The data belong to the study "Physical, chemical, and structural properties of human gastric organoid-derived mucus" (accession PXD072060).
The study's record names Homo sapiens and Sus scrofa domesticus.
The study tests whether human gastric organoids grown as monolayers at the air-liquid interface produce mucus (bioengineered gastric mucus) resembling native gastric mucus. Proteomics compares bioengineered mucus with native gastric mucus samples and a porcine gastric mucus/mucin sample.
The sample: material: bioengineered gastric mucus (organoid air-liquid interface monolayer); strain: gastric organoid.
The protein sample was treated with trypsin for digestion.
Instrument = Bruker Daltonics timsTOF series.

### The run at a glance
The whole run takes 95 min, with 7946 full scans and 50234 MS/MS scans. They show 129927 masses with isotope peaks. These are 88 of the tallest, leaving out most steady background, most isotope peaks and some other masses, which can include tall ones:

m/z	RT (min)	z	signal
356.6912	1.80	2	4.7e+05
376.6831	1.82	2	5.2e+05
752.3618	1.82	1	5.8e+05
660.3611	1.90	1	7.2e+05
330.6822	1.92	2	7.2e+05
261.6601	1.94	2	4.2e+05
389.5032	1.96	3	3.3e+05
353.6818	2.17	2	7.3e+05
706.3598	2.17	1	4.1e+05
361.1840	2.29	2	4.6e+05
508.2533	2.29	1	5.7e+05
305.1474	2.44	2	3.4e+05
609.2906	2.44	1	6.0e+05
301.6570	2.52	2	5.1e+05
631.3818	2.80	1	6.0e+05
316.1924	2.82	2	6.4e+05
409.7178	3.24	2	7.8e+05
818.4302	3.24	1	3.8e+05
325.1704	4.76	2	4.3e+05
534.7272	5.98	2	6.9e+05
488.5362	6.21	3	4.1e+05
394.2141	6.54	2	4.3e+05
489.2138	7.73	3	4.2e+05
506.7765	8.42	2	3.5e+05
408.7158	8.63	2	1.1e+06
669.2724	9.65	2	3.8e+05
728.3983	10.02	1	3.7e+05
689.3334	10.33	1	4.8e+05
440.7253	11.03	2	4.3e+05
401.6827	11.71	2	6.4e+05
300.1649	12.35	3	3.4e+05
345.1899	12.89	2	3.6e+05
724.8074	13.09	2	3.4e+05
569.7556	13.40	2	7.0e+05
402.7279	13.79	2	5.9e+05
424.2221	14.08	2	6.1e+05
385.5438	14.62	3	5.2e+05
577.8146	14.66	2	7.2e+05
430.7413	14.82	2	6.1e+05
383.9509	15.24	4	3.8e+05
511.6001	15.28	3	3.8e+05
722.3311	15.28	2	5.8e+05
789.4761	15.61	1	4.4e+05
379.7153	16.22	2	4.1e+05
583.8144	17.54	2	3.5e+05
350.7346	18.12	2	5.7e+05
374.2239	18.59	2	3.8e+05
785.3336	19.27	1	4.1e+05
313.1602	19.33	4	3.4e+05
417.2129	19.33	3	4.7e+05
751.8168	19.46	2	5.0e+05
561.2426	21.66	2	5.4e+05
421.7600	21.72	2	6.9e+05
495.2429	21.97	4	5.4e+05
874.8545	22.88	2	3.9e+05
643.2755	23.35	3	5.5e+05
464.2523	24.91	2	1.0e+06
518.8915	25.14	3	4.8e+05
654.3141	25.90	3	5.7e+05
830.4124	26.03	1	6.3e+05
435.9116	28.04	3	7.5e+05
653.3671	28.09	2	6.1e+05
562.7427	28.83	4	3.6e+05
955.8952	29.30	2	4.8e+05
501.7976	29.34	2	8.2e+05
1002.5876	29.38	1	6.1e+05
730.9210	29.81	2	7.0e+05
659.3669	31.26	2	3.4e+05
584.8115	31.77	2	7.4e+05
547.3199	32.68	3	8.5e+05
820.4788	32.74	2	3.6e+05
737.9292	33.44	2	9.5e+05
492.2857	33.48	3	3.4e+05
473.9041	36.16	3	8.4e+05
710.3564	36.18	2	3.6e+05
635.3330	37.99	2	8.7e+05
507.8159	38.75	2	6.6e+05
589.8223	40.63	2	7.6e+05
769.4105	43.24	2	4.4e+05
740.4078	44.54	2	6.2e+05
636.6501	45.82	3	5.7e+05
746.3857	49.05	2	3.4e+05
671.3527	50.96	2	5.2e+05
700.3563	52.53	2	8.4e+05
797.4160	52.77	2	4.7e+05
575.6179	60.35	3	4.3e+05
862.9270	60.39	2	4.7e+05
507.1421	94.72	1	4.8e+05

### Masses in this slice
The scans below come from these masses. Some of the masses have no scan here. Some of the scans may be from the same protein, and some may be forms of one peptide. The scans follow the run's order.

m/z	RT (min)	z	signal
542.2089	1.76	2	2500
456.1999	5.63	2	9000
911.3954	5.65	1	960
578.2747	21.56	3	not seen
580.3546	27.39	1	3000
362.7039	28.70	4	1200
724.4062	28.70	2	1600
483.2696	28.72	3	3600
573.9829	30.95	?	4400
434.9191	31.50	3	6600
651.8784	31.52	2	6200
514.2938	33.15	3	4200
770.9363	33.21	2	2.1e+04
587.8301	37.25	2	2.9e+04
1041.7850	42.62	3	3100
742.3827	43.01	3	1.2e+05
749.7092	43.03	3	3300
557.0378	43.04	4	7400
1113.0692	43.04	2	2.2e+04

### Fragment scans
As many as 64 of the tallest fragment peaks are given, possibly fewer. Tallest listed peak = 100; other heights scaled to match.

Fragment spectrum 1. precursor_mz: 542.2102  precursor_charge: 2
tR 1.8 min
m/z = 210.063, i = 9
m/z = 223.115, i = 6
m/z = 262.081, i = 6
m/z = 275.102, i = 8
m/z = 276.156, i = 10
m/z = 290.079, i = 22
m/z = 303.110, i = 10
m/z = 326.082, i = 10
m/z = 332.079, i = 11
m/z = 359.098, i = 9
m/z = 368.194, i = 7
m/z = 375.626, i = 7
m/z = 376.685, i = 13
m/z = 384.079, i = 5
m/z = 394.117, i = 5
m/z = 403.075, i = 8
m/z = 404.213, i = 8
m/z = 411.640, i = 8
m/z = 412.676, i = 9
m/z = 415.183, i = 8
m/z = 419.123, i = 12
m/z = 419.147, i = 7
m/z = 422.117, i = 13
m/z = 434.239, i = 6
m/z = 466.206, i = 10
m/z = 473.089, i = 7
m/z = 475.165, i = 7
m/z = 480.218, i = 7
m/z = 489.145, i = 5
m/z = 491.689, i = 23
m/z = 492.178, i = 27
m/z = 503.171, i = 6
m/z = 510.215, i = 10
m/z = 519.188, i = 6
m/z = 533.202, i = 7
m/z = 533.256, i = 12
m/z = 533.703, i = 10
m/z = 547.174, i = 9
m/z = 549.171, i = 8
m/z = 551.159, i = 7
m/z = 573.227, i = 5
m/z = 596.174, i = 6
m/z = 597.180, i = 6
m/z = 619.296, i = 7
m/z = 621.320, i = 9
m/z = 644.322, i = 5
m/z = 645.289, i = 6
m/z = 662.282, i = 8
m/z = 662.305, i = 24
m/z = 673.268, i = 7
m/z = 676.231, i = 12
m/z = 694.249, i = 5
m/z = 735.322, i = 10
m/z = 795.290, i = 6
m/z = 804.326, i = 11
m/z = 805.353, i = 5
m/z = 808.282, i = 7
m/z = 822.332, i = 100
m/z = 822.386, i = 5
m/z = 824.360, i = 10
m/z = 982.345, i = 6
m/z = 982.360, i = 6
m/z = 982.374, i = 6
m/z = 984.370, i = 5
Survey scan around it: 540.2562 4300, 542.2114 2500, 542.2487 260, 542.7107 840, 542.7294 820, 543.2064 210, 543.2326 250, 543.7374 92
Assignments:
y_2 +EK 276.156
y_3 +Q 404.213
y_4 +E 533.256
y_5 +E 662.305
y_6 +C[+57.0215] 822.332
y_7 +C[+57.0215] 982.360
y_7++ 491.689
b_3 +TC[+57.0215]C[+57.0215] 422.117
b_4 +E 551.159
y_6-H2O 804.326
a_3 394.117
p-H2O++ 533.202
int. C[+57.0215]EE 419.123
p-H2O++ isotope 533.703
Rank 1: TC[+57.0215]C[+57.0215]EEQEK - very high, 99%

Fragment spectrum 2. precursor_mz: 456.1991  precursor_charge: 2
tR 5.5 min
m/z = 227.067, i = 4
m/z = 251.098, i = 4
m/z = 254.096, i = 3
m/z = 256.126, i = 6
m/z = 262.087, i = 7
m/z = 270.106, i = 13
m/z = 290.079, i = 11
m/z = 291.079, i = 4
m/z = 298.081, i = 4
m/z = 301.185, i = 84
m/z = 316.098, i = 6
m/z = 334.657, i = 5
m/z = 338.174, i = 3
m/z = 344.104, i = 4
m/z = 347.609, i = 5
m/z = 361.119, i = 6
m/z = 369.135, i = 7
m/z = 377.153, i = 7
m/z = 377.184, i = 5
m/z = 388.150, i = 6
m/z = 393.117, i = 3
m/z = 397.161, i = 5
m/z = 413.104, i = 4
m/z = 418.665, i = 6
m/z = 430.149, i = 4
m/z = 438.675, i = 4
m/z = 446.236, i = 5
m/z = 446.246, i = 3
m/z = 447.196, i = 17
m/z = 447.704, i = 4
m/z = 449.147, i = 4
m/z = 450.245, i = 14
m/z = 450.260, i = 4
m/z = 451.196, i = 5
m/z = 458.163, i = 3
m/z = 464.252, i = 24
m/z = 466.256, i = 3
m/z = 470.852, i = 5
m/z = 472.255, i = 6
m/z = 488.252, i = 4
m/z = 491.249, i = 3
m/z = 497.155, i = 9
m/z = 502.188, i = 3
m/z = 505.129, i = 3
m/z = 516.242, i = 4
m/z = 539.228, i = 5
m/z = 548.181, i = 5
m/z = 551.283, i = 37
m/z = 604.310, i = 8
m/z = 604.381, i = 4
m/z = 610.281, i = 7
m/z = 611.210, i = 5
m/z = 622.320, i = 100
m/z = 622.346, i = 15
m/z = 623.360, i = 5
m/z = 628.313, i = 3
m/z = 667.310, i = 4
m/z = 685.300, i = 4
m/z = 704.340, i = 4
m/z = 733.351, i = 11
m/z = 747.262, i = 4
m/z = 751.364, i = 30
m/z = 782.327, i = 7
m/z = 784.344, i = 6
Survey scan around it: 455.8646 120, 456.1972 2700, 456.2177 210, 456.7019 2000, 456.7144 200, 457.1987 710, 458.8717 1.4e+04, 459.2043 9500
Assignments:
y_3 +PGK 301.185
y_4 +Y 464.252
y_5 +S 551.283
y_6 +A 622.320
y_7 +E 751.364
b_2 +C[+57.0215]E 290.079
b_3 +A 361.119
b_5 +SY 611.210
y_6-H2O 604.310
y_7-H2O 733.351
a_2 262.087
p-H2O++ 447.196
Rank 1: C[+57.0215]EASYPGK - very high, 99%

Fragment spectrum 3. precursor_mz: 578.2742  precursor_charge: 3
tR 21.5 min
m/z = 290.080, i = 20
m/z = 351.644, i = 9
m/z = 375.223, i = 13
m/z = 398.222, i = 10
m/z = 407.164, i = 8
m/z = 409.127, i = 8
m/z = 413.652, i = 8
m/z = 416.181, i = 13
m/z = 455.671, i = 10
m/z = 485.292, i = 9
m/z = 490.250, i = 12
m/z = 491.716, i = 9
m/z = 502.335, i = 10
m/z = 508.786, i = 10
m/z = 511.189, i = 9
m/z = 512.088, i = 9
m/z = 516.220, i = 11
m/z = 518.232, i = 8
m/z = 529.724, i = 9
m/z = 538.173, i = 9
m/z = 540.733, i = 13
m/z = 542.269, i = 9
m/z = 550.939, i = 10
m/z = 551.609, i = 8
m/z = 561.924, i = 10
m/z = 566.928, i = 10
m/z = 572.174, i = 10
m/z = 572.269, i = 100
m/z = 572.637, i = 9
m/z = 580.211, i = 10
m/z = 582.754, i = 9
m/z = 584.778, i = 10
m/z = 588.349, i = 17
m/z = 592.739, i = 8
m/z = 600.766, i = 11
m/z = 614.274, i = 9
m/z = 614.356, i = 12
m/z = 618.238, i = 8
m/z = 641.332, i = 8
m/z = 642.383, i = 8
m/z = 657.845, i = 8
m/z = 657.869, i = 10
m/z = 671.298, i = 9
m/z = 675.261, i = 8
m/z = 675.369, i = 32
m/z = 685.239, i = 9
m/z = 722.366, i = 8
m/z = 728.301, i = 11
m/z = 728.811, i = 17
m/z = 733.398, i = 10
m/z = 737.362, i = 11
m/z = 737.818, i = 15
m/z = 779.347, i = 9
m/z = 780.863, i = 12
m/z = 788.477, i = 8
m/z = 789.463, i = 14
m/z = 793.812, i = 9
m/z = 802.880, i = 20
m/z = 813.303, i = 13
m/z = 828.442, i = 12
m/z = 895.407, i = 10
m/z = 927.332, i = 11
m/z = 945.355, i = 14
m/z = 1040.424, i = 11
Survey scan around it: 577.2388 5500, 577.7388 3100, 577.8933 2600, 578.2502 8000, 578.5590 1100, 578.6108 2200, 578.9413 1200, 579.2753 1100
Assignments:
y_3 +DLK 375.223
y_4 +D 490.250
y_6 +GK 675.369
y_11++ 657.845
y_12++ +E 722.366
b_2 +EC[+57.0215] 290.080
b_7 945.355
b_8++ +L 529.724
b_4-H2O 538.173
b_5-H2O 685.239
b_6-H2O 813.303
b_7-H2O 927.332
b_8-H2O 1040.424
b_12-H2O++ 728.301
p-H2O+++ 572.269
int. GKDD 416.181
Rank 1: EC[+57.0215]EHFQNLGKDDLK - high, 90%

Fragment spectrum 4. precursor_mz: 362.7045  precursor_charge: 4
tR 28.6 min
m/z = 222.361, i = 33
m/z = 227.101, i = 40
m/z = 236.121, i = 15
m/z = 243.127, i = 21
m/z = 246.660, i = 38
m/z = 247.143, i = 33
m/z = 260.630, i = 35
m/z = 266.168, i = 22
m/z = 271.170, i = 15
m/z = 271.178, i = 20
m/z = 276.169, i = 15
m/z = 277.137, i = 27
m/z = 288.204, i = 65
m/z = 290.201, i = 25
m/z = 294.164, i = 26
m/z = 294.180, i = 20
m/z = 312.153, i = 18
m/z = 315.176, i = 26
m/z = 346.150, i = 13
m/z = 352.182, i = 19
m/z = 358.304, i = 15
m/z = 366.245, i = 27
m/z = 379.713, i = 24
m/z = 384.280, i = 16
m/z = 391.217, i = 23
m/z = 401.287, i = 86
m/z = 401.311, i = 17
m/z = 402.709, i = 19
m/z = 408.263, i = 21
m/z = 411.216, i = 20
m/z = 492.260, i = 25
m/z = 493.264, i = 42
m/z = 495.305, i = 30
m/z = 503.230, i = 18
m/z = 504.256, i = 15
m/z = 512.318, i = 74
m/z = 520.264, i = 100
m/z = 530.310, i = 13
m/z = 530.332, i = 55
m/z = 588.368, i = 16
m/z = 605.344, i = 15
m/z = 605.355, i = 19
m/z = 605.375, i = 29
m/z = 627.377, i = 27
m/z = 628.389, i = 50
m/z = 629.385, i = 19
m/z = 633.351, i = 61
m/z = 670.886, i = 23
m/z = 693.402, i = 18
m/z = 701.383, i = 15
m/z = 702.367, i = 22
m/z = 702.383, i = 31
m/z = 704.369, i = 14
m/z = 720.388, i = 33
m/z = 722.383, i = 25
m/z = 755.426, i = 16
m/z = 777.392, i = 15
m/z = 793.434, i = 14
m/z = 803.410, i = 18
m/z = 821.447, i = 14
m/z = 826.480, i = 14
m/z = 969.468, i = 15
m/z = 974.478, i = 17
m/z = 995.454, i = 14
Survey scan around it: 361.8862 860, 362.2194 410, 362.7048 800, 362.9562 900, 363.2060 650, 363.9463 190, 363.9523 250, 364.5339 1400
Assignments:
y_2 +LR 288.204
y_3 +L 401.287
y_4 +E 530.332
y_5 +P 627.377
b_2 +RH 294.164
b_3 +P 391.217
b_4 +E 520.264
b_4++ 260.630
b_5 +L 633.351
b_6 +S 720.388
b_7++ +T 411.216
y_2-NH3 271.178
y_4-H2O 512.318
b_2-NH3 277.137
b_4-NH3 503.230
b_6-H2O 702.367
b_6-NH3++ 352.182
b_7-H2O 803.410
b_7-NH3++ 402.709
a_2 266.168
a_5 605.355
int. PE 227.101
Rank 1: RHPELSTPELLR - very high, 99%

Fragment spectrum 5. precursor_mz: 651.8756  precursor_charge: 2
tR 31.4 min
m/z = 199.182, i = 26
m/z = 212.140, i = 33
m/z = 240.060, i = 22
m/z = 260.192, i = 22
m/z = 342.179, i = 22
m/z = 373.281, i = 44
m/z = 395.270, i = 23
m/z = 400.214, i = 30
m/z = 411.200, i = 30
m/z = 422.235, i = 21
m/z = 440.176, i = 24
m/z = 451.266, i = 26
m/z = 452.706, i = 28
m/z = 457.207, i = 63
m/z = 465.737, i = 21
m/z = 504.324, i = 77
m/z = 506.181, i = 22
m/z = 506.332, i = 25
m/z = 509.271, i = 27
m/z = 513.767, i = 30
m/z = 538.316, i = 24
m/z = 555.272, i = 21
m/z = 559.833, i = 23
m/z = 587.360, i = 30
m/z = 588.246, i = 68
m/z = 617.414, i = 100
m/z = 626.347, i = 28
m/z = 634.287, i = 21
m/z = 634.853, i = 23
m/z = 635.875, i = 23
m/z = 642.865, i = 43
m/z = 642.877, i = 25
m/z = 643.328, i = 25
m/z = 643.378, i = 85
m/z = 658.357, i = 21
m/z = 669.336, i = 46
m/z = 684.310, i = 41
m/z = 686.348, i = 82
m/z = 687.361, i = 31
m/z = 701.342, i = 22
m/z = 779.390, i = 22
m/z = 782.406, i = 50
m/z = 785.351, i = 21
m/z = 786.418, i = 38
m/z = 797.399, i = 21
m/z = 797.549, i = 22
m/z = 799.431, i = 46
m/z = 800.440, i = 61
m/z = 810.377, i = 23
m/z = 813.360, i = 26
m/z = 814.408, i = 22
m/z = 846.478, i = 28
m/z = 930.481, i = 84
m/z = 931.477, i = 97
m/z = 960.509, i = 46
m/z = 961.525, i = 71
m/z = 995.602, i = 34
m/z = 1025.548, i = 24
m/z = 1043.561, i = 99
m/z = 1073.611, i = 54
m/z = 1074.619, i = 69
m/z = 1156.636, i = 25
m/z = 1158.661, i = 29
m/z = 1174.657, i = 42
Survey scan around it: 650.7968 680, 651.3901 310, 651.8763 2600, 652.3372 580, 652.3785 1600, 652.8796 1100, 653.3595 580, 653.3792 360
Assignments:
y_2 +IK 260.192
y_3 +L 373.281
y_4 +M 504.324
y_5 +I 617.414
y_7 +ND 846.478
y_8 +N 960.509
y_9 +L 1073.611
y_10 +T 1174.657
b_6 686.348
b_7 +I 799.431
b_7++ 400.214
b_8 +M 930.481
b_8++ 465.737
b_9 +L 1043.561
b_10 +I 1156.636
b_2-H2O 212.140
b_7-NH3 782.406
b_9-H2O 1025.548
b_9-NH3++ 513.767
a_6 658.357
p-H2O++ 642.865
int. LNN 342.179
int. LNND 457.207
b_8 isotope 931.477
y_9 isotope 1074.619
Rank 1: KTLNNDIMLIK - very high, 99%

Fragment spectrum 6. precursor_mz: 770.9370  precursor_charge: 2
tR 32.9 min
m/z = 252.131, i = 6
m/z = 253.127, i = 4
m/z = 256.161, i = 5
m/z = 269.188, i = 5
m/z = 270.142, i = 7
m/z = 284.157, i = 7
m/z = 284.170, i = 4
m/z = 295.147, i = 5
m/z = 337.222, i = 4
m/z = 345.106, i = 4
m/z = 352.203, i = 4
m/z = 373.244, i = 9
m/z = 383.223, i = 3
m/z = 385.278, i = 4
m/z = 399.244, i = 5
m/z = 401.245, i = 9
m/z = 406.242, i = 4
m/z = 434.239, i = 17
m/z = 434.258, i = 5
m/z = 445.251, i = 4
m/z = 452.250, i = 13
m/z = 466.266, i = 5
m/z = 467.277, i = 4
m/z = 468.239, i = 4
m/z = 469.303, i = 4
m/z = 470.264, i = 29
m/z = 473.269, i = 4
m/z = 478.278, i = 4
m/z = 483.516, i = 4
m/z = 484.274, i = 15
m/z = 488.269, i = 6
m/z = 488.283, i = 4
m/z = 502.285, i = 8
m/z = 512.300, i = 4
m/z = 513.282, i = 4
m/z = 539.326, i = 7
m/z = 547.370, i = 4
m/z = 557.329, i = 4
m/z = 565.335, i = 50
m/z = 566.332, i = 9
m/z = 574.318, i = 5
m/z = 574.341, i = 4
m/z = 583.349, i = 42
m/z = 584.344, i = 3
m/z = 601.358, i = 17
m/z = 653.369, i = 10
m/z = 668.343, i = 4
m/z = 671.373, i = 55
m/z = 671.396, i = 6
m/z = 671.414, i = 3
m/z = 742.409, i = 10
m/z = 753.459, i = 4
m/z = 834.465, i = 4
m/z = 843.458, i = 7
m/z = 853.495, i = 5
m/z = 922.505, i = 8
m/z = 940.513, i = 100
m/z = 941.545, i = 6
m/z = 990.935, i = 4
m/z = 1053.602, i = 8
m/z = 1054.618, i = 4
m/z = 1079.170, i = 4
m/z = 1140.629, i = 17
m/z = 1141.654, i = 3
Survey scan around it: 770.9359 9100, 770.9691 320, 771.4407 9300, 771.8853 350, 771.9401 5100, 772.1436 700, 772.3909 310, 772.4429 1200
Assignments:
y_6 574.318
y_7 +P 671.373
y_8 +A 742.409
y_9 +T 843.458
y_10 +P 940.513
y_11 +L 1053.602
y_12 +S 1140.629
b_4 401.245
b_5 +S 488.269
b_6 +L 601.358
y_7-H2O 653.369
y_10-H2O 922.505
b_3-H2O 270.142
b_4-H2O 383.223
b_5-H2O 470.264
b_6-H2O 583.349
a_4 373.244
Rank 1: VSTISLPTAPPATGTK - high, 90%

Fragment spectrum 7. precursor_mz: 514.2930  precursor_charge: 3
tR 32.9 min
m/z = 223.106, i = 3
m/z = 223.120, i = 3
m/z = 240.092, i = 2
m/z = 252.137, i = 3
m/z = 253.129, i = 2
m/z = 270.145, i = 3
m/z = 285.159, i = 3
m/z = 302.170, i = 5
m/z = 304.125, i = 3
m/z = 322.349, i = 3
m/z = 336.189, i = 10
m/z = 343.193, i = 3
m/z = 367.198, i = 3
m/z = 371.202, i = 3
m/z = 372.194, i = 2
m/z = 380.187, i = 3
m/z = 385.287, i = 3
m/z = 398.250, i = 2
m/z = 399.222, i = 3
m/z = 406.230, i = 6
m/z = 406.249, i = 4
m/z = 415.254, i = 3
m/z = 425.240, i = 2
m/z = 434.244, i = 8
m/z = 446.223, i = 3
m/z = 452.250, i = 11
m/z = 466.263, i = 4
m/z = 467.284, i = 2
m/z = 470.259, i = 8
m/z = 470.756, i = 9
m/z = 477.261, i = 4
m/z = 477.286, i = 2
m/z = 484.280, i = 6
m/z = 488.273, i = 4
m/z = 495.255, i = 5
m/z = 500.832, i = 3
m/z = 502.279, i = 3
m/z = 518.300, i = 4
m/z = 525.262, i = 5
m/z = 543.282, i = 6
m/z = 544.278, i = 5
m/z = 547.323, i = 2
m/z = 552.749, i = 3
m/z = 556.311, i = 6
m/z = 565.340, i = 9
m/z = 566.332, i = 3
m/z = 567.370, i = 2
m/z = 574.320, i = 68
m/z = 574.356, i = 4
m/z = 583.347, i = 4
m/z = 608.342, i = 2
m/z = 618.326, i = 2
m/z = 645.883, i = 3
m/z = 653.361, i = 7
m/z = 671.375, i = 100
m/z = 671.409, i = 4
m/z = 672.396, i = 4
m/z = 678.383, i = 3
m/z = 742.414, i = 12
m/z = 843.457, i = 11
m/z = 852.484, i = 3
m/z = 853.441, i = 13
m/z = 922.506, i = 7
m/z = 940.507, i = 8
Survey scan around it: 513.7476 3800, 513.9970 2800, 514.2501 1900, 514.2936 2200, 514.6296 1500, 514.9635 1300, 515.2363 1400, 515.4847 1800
Same neutral mass as scan 6, in a different charge state and at about the same time. Recurring here: that scan's b_5, y_6, y_7, y_8, y_9 and y_10.
Assignments:
y_4 406.230
y_5 +A 477.261
y_6 +P 574.320
y_7 +P 671.375
y_7++ 336.189
y_8 +A 742.414
y_9 +T 843.457
y_10 +P 940.507
y_10++ 470.756
b_5 488.273
y_6-H2O 556.311
y_7-H2O 653.361
y_10-H2O 922.506
y_11-H2O++ 518.300
b_3-H2O 270.145
b_5-H2O 470.259
b_6-H2O 583.347
b_9-H2O 852.484
int. STI 302.170
int. PTAP 367.198
int. SLPT 399.222
int. TISL 415.254
Rank 1: VSTISLPTAPPATGTK - very high, 99%

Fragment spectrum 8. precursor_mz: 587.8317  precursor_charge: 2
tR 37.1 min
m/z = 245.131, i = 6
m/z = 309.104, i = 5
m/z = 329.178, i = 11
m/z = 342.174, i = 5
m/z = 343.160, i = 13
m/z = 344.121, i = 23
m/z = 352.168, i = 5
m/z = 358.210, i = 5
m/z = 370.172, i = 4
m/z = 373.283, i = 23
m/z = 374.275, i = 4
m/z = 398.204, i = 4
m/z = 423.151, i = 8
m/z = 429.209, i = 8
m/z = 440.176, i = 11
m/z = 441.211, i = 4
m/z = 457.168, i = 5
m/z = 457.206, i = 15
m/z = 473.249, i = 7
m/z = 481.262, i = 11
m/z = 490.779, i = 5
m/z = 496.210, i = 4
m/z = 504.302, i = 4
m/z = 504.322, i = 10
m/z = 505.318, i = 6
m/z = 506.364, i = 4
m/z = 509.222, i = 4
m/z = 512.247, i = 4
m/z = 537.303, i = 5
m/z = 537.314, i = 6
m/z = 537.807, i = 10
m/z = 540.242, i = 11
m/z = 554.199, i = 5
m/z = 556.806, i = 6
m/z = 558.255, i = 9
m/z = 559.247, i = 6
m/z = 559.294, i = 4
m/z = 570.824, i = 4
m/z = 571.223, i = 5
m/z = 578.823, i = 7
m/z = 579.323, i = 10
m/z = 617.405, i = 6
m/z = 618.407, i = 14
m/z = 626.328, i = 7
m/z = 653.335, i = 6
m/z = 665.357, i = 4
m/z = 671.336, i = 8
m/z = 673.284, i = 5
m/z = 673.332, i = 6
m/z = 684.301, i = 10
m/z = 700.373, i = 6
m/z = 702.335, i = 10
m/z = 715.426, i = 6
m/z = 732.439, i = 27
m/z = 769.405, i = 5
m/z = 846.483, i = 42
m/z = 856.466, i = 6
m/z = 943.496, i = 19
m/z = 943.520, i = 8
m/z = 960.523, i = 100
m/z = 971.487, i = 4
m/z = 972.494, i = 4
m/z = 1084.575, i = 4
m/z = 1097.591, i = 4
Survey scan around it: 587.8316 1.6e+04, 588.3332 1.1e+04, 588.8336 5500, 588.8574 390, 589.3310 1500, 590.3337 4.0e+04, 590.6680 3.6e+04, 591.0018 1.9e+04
Compared with scan 5, the neutral mass is about 128.09 Da lighter. Recurring here: scan 5's y_3, y_4, y_5, y_7 and y_8. Moved by the same mass: scan 5's b_6 to 558.255 (b_5 here), b_7 to 671.336 (b_6 here).
Assignments:
y_3 +LIK 373.283
y_4 +M 504.322
y_5 +I 617.405
y_6 +D 732.439
y_7 +N 846.483
y_8 +N 960.523
y_9++ +L 537.303
b_3 +TLN 329.178
b_5 +ND 558.255
b_6 +I 671.336
y_6-NH3++ 358.210
y_8-NH3 943.496
b_5-H2O 540.242
b_6-H2O 653.335
p-H2O++ 578.823
p-NH3++ 579.323
int. IM 245.131
int. NDI 343.160
int. NND 344.121
int. LNND 457.206
Rank 1: TLNNDIMLIK - very high, 99%

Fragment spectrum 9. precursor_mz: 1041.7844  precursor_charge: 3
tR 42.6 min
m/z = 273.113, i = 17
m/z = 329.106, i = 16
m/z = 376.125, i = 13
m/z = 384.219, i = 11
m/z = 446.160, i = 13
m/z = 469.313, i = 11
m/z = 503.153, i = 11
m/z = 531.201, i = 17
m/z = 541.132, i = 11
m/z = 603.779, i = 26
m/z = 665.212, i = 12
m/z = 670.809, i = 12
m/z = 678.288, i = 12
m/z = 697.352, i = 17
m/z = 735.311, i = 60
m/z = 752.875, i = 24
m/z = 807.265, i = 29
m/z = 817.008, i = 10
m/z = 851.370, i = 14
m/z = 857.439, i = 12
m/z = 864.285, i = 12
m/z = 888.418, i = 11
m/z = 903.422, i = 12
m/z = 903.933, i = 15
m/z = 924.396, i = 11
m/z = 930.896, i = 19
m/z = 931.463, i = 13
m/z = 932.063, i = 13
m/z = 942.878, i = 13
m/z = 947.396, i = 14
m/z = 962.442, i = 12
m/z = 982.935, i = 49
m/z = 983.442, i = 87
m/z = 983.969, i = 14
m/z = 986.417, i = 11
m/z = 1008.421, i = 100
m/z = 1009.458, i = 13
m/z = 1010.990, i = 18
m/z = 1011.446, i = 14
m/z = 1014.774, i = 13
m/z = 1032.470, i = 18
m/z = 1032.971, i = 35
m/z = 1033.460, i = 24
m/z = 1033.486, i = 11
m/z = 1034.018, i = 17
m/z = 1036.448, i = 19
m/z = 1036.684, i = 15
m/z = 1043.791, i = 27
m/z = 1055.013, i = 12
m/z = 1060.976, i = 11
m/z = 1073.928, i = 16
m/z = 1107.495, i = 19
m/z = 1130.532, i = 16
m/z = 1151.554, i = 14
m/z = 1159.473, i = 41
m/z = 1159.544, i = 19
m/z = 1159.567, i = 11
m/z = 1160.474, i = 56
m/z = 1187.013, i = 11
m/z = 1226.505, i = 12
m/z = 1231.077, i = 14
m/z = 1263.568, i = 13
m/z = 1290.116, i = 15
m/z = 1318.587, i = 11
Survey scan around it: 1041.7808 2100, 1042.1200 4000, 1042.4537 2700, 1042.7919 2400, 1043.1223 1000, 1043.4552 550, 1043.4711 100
Assignments:
y_6 678.288
y_7 +G 735.311
y_9 +SW 1008.421
y_10 +V 1107.495
y_11++ +V 603.779
y_12 +G 1263.568
y_14++ +LQ 752.875
y_18++ 982.935
y_19++ +V 1032.470
y_21++ +PV 1130.532
y_24++ +SGG 1231.077
b_8 807.265
b_9 +G 864.285
b_12 +PVV 1159.473
y_18++ isotope 983.442
y_19++ isotope 1032.971
b_12 isotope 1160.474
Rank 1: DSC[+57.0215]QGDSGGPVVC[+57.0215]N[+0.9840]GQLQGVVSWGDGC[+57.0215]AQK - moderate, 70%; DSC[+57.0215]QGDSGGPVVC[+57.0215]NGQ[+0.9840]LQGVVSWGDGC[+57.0215]AQK - very low, 5%; DSC[+57.0215]QGDSGGPVVC[+57.0215]NGQLQ[+0.9840]GVVSWGDGC[+57.0215]AQK - very low, 5%; something unlisted - very low, 20%
The peaks do not settle the modification site.

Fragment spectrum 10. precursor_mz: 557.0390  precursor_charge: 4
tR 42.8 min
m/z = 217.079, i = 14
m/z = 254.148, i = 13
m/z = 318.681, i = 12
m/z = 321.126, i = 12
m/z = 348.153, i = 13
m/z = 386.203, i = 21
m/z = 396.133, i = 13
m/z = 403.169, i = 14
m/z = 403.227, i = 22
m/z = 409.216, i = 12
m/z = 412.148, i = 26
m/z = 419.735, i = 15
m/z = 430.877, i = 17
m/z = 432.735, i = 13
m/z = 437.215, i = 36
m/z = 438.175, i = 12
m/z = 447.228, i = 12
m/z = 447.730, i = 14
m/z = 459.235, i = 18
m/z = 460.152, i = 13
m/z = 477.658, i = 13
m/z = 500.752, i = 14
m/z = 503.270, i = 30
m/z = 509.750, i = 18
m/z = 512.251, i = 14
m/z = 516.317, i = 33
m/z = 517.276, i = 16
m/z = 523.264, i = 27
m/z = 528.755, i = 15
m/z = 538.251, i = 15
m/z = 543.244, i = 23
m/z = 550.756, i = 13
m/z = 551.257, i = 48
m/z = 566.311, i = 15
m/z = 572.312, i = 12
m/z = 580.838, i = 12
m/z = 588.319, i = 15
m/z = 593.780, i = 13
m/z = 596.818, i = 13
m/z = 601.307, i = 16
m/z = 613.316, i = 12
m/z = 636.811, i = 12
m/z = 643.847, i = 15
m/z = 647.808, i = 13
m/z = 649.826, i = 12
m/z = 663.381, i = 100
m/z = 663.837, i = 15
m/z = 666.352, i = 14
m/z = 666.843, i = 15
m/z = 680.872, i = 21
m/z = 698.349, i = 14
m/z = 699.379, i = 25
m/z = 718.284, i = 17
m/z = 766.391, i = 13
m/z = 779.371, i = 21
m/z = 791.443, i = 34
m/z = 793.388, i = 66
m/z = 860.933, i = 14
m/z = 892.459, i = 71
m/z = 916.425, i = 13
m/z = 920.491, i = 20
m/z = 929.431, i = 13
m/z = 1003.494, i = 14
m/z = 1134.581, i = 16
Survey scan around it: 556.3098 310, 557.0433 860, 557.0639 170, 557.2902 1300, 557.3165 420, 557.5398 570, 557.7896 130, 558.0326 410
Assignments:
y_4 403.227
y_5 +I 516.317
y_6 +F 663.381
y_7 +Q 791.443
y_8 +E 920.491
b_4 437.215
b_5 +N 551.257
b_7 +IE 793.388
b_8 +V 892.459
b_9++ +L 503.270
b_10 +E 1134.581
y_4-NH3 386.203
a_5 523.264
int. GEHN 438.175
Rank 1: LGEHNIEVLEGNEQFINAAK - very high, 99%

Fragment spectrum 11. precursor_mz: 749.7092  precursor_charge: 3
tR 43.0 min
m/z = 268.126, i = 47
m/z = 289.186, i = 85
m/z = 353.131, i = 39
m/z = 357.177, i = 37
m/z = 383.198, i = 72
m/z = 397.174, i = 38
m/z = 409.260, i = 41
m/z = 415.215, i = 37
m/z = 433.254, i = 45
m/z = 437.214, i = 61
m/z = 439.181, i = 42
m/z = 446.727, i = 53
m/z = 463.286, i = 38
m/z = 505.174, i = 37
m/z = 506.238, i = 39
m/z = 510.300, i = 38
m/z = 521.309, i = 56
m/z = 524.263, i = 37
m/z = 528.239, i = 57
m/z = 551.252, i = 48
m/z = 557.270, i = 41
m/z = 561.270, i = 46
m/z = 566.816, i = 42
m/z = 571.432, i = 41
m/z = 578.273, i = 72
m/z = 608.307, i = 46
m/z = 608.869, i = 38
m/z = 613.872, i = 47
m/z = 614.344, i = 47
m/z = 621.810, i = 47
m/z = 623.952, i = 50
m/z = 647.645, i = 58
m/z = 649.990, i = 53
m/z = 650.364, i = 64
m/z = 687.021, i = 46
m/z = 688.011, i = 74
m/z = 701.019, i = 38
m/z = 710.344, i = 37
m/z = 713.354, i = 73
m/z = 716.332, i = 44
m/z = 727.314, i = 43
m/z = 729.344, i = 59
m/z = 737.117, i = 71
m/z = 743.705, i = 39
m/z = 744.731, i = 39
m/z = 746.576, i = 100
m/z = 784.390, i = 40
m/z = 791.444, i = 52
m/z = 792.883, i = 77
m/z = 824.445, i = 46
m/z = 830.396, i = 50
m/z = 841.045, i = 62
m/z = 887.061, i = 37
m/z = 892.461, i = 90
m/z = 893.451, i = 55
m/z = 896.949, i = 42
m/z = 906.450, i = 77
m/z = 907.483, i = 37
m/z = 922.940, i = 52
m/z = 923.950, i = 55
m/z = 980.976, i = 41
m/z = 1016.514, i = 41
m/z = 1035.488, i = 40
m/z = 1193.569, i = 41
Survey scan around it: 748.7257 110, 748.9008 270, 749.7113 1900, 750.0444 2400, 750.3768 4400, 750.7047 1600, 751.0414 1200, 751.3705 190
Assignments: none made
Rank 1: unknown

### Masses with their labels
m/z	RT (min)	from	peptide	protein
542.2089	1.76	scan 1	TC[+57.0215]C[+57.0215]EEQEK	Afamin (A0A8D1VCX2)
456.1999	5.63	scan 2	C[+57.0215]EASYPGK	PRSS1 (or a close relative)
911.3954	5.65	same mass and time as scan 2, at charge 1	C[+57.0215]EASYPGK	PRSS1 (or a close relative)
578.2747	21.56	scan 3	EC[+57.0215]EHFQNLGKDDLK	Afamin (A0A8D1VCX2)
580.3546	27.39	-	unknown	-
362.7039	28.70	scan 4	RHPELSTPELLR	Afamin (A0A8D1VCX2)
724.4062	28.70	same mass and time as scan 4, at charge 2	RHPELSTPELLR	Afamin (A0A8D1VCX2)
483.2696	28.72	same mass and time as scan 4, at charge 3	RHPELSTPELLR	Afamin (A0A8D1VCX2)
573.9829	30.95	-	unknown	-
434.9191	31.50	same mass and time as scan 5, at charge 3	KTLNNDIMLIK	PRSS1
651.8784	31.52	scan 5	KTLNNDIMLIK	PRSS1
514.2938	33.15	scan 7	VSTISLPTAPPATGTK	PRSS1
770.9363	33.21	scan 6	VSTISLPTAPPATGTK	PRSS1
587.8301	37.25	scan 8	TLNNDIMLIK	PRSS1
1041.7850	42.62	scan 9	DSC[+57.0215]QGDSGGPVVC[+57.0215]N[+0.9840]GQLQGVVSWGDGC[+57.0215]AQK (site uncertain)	PRSS1
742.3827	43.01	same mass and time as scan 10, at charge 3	LGEHNIEVLEGNEQFINAAK	PRSS1 (or a close relative)
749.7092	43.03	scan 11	unknown	-
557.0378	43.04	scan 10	LGEHNIEVLEGNEQFINAAK	PRSS1 (or a close relative)
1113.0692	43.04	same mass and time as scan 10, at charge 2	LGEHNIEVLEGNEQFINAAK	PRSS1 (or a close relative)

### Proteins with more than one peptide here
- Scans 1, 3 and 4: 3 peptides of Afamin (A0A8D1VCX2, Sus scrofa). These scans cover residues 191-198, 361-372 and 415-428 of its 616 residues.
- Scans 2, 5, 6, 7, 8, 9 and 10: 6 peptides of Serine protease 1 (PRSS1, P07477). These scans cover residues 73-92, 102-112, 123-138, 171-178 and 194-223 of its 247 residues. 2 of the peptides could also come from a close relative.